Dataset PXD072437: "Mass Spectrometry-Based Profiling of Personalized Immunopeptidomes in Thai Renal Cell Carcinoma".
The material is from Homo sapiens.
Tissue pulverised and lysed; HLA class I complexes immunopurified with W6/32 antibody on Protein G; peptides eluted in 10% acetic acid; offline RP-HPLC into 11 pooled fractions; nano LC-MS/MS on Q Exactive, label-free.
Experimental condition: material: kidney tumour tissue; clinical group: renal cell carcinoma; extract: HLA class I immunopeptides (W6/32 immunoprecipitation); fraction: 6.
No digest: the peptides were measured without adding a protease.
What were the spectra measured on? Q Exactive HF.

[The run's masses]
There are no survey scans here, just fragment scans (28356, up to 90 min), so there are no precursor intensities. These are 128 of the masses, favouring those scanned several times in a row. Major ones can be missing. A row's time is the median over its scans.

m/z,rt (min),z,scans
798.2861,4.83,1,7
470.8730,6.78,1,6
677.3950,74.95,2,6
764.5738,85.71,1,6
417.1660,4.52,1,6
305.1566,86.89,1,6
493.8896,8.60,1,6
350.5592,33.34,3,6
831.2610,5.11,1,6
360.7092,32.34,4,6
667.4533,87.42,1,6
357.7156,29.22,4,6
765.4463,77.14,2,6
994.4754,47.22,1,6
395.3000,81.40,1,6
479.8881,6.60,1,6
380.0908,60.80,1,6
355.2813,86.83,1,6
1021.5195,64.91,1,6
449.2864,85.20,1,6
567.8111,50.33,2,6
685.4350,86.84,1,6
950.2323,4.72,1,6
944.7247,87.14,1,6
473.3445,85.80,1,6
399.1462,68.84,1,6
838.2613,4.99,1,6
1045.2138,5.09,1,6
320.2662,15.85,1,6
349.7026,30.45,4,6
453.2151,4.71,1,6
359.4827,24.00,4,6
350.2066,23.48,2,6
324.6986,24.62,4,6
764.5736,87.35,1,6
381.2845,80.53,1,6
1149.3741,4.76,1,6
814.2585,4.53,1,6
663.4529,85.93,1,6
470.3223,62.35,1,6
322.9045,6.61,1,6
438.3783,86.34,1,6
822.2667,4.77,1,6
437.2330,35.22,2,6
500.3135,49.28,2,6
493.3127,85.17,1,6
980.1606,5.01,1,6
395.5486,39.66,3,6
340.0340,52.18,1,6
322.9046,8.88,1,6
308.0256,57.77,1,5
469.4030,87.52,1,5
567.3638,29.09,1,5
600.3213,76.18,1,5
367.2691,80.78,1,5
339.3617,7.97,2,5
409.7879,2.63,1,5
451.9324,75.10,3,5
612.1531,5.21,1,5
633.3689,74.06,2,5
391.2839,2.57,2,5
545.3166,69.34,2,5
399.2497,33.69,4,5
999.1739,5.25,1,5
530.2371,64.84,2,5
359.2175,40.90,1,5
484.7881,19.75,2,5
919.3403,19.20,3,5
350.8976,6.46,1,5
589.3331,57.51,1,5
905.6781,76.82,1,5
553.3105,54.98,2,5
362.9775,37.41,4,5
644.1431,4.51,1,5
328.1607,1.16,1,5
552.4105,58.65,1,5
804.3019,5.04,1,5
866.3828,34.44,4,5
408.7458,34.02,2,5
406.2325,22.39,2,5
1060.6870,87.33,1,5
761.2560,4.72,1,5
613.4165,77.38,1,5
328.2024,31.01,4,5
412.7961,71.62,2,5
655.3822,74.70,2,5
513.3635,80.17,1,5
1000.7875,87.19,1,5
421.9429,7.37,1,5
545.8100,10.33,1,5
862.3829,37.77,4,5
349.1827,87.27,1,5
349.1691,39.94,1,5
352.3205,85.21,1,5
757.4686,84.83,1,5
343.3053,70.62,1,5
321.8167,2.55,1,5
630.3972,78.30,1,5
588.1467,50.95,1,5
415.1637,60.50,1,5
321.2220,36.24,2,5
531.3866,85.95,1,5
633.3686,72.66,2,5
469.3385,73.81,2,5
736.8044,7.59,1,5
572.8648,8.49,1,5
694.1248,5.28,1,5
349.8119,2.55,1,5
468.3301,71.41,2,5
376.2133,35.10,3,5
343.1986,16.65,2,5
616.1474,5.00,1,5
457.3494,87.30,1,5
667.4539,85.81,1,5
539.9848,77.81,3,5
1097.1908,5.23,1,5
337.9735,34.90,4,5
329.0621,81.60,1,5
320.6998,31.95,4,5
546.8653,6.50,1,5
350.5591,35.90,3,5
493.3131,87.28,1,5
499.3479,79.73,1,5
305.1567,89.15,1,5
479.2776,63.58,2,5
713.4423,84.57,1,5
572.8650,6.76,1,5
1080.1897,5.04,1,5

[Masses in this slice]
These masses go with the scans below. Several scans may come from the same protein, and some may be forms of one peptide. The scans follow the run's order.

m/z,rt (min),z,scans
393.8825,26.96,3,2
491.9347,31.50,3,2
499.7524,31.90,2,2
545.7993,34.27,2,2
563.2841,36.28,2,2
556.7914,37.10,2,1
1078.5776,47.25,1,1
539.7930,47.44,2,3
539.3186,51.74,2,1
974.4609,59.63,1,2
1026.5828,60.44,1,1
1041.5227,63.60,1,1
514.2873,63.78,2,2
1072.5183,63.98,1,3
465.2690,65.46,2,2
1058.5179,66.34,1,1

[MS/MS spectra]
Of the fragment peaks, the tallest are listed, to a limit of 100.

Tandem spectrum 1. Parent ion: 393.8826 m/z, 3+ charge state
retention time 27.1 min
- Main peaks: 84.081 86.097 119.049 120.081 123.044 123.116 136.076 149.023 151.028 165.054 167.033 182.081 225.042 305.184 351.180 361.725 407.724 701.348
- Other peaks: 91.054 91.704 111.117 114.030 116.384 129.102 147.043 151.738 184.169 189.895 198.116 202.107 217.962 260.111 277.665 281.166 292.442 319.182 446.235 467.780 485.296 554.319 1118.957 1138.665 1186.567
Ions assigned: imm. L/I (86.10); imm. F (120.08); imm. Y (136.08); y1 (182.08); b4++ (277.67); b5++ (351.18); b6++ (407.72); b4 (554.32); b5 (701.35)
Candidates:
- FLRHM(ox)ILAY (0.98)

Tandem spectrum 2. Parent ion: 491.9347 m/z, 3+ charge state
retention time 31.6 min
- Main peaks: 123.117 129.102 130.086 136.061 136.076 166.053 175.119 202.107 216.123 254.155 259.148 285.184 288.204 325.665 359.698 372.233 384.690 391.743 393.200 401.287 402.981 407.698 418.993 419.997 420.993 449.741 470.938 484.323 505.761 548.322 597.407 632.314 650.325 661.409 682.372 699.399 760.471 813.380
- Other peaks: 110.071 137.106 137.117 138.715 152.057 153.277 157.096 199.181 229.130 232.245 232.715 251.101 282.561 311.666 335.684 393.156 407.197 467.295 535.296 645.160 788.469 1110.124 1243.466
Ions assigned: imm. Y (136.08); y1 (175.12); b4-H2O++ (259.15); y2 (288.20); b5++ (325.67); b3 (372.23); y3 (401.29); b6++ (407.20); y4-CH4SO (484.32); b4 (535.30); y4 (548.32); y5-CH4SO (597.41); b5-H2O (632.31); b5 (650.33); y5 (661.41); y6-CH4SO (760.47); b6 (813.38)
Candidates:
- RSKYDYLM(ox)ILR (0.99)

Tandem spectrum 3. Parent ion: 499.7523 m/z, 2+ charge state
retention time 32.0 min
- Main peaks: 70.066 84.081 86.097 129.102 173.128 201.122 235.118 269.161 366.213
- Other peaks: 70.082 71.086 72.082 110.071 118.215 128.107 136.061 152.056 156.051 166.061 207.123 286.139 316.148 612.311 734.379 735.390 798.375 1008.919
Ions assigned: imm. P (70.07); imm. V (72.08); imm. L/I (86.10); imm. H (110.07); a2 (173.13); b2 (201.12); int PH-CO (207.12); int PH (235.12); y2 (269.16); int DAV (286.14); b3 (316.15); y3 (366.21); y5 (612.31); y7-CH4SO (734.38); y7 (798.38)
Candidates:
- SLDAVM(ox)PHL (0.99)

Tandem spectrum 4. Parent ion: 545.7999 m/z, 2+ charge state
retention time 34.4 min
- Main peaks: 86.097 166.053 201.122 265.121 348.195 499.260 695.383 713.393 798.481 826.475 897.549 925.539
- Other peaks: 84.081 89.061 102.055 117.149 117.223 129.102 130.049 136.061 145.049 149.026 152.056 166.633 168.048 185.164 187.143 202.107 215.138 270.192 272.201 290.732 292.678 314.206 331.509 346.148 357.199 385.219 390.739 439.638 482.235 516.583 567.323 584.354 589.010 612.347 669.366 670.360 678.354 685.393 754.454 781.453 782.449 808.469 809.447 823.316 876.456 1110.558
Ions assigned: imm. L/I (86.10); y1-CH4SO (102.06); y1 (166.05); int IT-CO (187.14); y2-CH4SO (201.12); int IT (215.14); y2 (265.12); b2 (270.19); y3-CH4SO (314.21); b6-H2O++ (348.20); b6++ (357.20); b3 (385.22); b4-NH3 (482.24); b4 (499.26); a5 (584.35); b5 (612.35); a6 (685.39); b6-H2O (695.38); b6 (713.39); a7 (798.48); b7-H2O (808.47); b7-NH3 (809.45); b7 (826.48); a8 (897.55); b8 (925.54)
Candidates:
- RLDNITLVM(ox) (0.99)

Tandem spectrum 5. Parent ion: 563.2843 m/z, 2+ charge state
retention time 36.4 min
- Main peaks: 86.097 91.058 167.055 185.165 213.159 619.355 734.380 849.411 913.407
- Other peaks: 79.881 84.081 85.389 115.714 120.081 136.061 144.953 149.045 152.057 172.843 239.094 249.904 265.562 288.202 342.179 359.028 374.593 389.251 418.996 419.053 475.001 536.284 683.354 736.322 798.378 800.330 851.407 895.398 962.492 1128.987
Ions assigned: imm. L/I (86.10); imm. F (120.08); a2 (185.17); b2 (213.16); y2 (288.20); y5++ (342.18); y3 (389.25); y4 (536.28); y5-CH4SO (619.36); y5 (683.35); y6-CH4SO (734.38); y6 (798.38); y7-CH4SO (849.41); y7-H2O (895.40); y7 (913.41); y8-CH4SO (962.49)
Candidates:
- VIDDFM(ox)TRL (0.99)

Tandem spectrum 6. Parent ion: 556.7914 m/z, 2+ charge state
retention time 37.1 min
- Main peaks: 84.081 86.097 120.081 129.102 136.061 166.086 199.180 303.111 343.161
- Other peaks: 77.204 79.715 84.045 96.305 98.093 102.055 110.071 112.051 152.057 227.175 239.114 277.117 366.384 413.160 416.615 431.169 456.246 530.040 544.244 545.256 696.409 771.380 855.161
Ions assigned: imm. Q-NH3 (84.05); imm. L/I (86.10); y1-CH4SO (102.06); imm. H (110.07); a2 (199.18); b2 (227.18); y2-CH4SO (239.11); y2 (303.11); int LDN (343.16); y3-H2O (413.16); y3 (431.17); b4 (456.25); y6 (771.38)
Candidates:
- LLDNIIQHM(ox) (0.98)

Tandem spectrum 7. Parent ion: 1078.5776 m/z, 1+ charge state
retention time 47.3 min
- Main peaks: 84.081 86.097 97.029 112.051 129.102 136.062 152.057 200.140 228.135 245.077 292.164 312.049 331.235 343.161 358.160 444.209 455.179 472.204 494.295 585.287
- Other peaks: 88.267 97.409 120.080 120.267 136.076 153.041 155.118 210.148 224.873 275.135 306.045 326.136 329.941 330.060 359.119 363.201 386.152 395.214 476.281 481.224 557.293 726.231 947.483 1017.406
Ions assigned: imm. K-NH3 (84.08); imm. L/I (86.10); imm. Y (136.08); a2 (200.14); b2 (228.14); y3 (331.24); b3 (343.16); int IDE (358.16); int YKA (363.20); a4 (444.21); b4-NH3 (455.18); b4 (472.20); y4 (494.30); a5 (557.29); b5 (585.29); b8 (947.48)
Candidates:
- NIDEIYKAL (0.99)

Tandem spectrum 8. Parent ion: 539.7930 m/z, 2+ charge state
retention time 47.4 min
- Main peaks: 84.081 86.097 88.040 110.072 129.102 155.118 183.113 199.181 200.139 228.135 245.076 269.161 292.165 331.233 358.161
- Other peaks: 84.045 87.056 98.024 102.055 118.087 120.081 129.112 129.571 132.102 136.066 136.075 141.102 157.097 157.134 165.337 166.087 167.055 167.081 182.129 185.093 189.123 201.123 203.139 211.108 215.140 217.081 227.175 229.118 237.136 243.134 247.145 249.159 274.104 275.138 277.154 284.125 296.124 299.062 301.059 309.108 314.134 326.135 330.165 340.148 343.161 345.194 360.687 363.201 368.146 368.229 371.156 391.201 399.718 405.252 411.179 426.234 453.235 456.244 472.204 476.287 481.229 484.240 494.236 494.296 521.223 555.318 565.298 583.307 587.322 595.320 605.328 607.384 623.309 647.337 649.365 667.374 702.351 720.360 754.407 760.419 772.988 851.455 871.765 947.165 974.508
Same neutral mass as scan 7, at another charge and at about the same time. The peaks in common include scan 7's b2, b3, b4, y3 and y4.
Ions assigned: imm. E-H2O (84.05); imm. K-NH3 (84.08); imm. L/I (86.10); a1 (87.06); imm. D (88.04); imm. E (102.06); y1 (132.10); imm. Y (136.08); a2 (200.14); y2 (203.14); b2-NH3 (211.11); b2 (228.14); b3-NH3 (326.14); y3 (331.23); int IDE-H2O (340.15); b3 (343.16); int IDE (358.16); int YKA (363.20); int IYK (405.25); y7++ (426.23); b4 (472.20); y4-H2O (476.29); y4 (494.30); int DEIY (521.22); y5 (607.38); y7 (851.46)
Candidates:
- NIDEIYKAL (0.99)

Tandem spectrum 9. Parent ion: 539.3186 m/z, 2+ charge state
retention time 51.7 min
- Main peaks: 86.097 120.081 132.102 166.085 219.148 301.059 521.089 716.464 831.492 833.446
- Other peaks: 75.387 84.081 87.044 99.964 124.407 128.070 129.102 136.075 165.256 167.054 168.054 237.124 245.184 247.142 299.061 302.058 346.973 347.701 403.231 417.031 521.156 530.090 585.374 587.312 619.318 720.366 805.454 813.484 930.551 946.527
Ions assigned: imm. L/I (86.10); imm. F (120.08); y1 (132.10); a2 (219.15); y2 (245.18); b2 (247.14); b5 (619.32); y6 (716.46); b6 (720.37); a7 (805.45); y7-H2O (813.48); y7 (831.49); b7 (833.45); y8 (930.55); b8 (946.53)
Candidates:
- FVDTRTLLL (0.99)

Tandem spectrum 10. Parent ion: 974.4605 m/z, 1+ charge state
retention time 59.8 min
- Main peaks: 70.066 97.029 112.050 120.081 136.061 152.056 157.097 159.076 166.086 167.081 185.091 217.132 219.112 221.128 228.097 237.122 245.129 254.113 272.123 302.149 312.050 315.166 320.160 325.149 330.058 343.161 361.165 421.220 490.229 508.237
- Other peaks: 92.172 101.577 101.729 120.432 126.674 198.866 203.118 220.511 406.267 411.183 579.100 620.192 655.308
Ions assigned: imm. P (70.07); imm. F (120.08); y1 (166.09); b2 (219.11); y2 (237.12); int PSS-H2O (254.11); int PSS (272.12); b3 (320.16); int PSSA (343.16); y4 (411.18); y5-H2O (490.23); y5 (508.24); y6 (655.31)
Candidates:
- FATFPSSAF (0.99)

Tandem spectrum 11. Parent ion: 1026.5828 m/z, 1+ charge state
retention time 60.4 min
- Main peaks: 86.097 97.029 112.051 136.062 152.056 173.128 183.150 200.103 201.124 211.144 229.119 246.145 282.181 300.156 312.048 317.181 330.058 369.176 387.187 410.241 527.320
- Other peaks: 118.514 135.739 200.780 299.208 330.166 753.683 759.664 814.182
Ions assigned: imm. L/I (86.10); a2 (173.13); b2 (201.12); y2 (246.15); int PLA (282.18); int LEG (300.16); y3 (317.18); b3 (330.17); b4 (387.19); int PLAQ (410.24); y5 (527.32)
Candidates:
- SLEGIPLAQV (0.99)

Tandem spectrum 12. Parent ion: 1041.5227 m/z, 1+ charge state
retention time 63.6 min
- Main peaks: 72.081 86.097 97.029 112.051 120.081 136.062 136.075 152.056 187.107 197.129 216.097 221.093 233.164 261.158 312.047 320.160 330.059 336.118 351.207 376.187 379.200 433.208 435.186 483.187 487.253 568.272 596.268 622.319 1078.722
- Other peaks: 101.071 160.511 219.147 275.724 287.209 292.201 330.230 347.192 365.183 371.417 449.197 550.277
Ions assigned: imm. V (72.08); imm. L/I (86.10); imm. Q (101.07); imm. F (120.08); imm. Y (136.08); a2 (233.16); b2 (261.16); int GYV (320.16); int DGY (336.12); y3 (347.19); b3 (376.19); b4 (433.21); int DGYV (435.19); a5 (568.27); b5 (596.27)
Candidates:
- FLDGYVSQL (0.99)

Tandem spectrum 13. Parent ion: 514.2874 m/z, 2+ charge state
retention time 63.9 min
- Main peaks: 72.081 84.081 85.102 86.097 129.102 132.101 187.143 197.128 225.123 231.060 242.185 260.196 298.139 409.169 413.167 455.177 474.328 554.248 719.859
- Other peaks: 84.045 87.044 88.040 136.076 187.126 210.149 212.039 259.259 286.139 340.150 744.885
Ions assigned: imm. V (72.08); a1 (84.05); imm. K-NH3 (84.08); imm. L/I (86.10); imm. D (88.04); y1 (132.10); a2 (197.13); b2 (225.12); int DD (231.06); y2-H2O (242.19); y2 (260.20); b3 (340.15); b4 (455.18); y4 (474.33); b5 (554.25)
Candidates:
- (pyro)-QIDDVTIKI (0.99)

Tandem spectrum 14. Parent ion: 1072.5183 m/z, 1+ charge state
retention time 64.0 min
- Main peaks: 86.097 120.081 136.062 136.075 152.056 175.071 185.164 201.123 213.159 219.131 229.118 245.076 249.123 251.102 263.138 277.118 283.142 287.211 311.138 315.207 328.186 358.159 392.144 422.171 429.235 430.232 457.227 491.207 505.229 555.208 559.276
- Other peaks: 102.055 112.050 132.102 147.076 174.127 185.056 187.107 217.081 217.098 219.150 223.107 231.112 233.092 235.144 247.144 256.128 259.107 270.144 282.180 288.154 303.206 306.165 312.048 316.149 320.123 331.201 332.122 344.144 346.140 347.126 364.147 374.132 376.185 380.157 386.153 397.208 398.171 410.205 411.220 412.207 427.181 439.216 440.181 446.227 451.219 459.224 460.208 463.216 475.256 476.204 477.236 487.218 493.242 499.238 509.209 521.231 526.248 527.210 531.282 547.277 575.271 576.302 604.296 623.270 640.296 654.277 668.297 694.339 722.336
Ions assigned: imm. L/I (86.10); imm. E (102.06); imm. F (120.08); y1 (132.10); imm. Y (136.08); a2 (185.16); y2-H2O (201.12); b2 (213.16); y2 (219.13); y3-H2O (288.15); y3 (306.17); b3 (328.19); int LDE (358.16); int DEF-H2O (374.13); int FYS-H2O (380.16); int DEF (392.14); int FYS (398.17); int EFY-H2O (422.17); a4 (429.24); b4-H2O (439.22); int EFY (440.18); y4-H2O (451.22); b4 (457.23); int LDEF (505.23); int EFYS (527.21); int DEFY (555.21); a5 (576.30); b5 (604.30)
Candidates:
- VLDEFYSSL (0.99)

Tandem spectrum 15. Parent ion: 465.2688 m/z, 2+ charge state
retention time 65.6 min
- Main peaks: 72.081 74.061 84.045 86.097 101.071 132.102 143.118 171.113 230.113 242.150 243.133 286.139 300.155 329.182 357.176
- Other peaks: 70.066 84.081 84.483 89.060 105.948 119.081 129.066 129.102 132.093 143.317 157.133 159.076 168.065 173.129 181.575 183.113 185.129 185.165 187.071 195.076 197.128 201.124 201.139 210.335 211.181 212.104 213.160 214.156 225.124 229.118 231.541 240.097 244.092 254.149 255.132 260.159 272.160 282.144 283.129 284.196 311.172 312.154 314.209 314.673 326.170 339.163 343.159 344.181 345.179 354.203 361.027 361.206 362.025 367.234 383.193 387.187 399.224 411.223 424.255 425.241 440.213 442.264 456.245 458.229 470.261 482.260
Ions assigned: imm. V (72.08); imm. T (74.06); imm. Q-NH3 (84.05); imm. L/I (86.10); imm. Q (101.07); y1 (132.10); a2 (143.12); int AI-CO (157.13); int DA-CO (159.08); b2 (171.11); int VT-CO (173.13); int VT-H2O (183.11); int AI (185.13); int IV-CO (185.17); int DA (187.07); int VT (201.12); int TQ-H2O (212.10); int IV (213.16); int LD (229.12); int TQ (230.11); y2-H2O (242.15); y2-NH3 (243.13); y2 (260.16); int AIV (284.20); b3 (286.14); int LDA (300.16); int IVT (314.21); a4 (329.18); b4-H2O (339.16); y3-NH3 (344.18); b4 (357.18); y3 (361.21); int DAIV (399.22); y4-H2O (442.26); b5 (470.26)
Candidates:
- GLDAIVTQL (0.99)

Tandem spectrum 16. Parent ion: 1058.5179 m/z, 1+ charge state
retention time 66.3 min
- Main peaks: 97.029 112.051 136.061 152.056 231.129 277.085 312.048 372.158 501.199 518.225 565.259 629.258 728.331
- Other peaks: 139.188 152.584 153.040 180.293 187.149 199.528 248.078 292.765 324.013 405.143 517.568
Ions assigned: b3 (372.16); int M(ox)EQ (405.14); b4 (501.20); int LM(ox)EQ (518.23); b5-CH4SO (565.26); b5 (629.26); b6 (728.33)
Candidates:
- (pyro)-QLM(ox)EQVAQL (0.98)

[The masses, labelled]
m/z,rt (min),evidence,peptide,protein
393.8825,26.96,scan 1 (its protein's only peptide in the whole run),FLRHM(ox)ILAY,ANAPC5 (rests on one peptide)
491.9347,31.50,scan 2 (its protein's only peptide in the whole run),RSKYDYLM(ox)ILR,TENT5C (rests on one peptide)
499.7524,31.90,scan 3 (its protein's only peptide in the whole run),SLDAVM(ox)PHL,SIAH1 (rests on one peptide)
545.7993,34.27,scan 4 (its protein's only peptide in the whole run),RLDNITLVM(ox),SESN1 (rests on one peptide)
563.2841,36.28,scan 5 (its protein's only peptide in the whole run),VIDDFM(ox)TRL,CYP27A1 (rests on one peptide)
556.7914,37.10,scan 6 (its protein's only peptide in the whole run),LLDNIIQHM(ox),KIAA1586 (rests on one peptide)
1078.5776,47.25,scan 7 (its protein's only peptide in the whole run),NIDEIYKAL,SMC1A (rests on one peptide)
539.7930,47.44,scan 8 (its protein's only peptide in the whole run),NIDEIYKAL,SMC1A (rests on one peptide)
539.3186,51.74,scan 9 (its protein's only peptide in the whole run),FVDTRTLLL,COL1A2 (rests on one peptide)
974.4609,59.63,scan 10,FATFPSSAF,DCTN1
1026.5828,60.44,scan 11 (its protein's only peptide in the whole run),SLEGIPLAQV,HERC3 (or a close relative) (rests on one peptide)
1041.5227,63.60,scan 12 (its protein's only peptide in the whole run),FLDGYVSQL,NUP133 (rests on one peptide)
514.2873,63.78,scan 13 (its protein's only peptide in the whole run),(pyro)-QIDDVTIKI,NCAPG (rests on one peptide)
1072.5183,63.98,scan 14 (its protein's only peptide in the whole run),VLDEFYSSL,GPN1 (rests on one peptide)
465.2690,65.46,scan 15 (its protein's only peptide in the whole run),GLDAIVTQL,RNF115 (rests on one peptide)
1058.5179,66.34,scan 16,(pyro)-QLM(ox)EQVAQL,DCTN1

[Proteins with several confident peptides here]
- Scans 10 and 16: 2 peptides of Dynactin subunit 1 (DCTN1, Q14203). These scans cover residues 1184-1192 and 1223-1231 of its 1278 residues.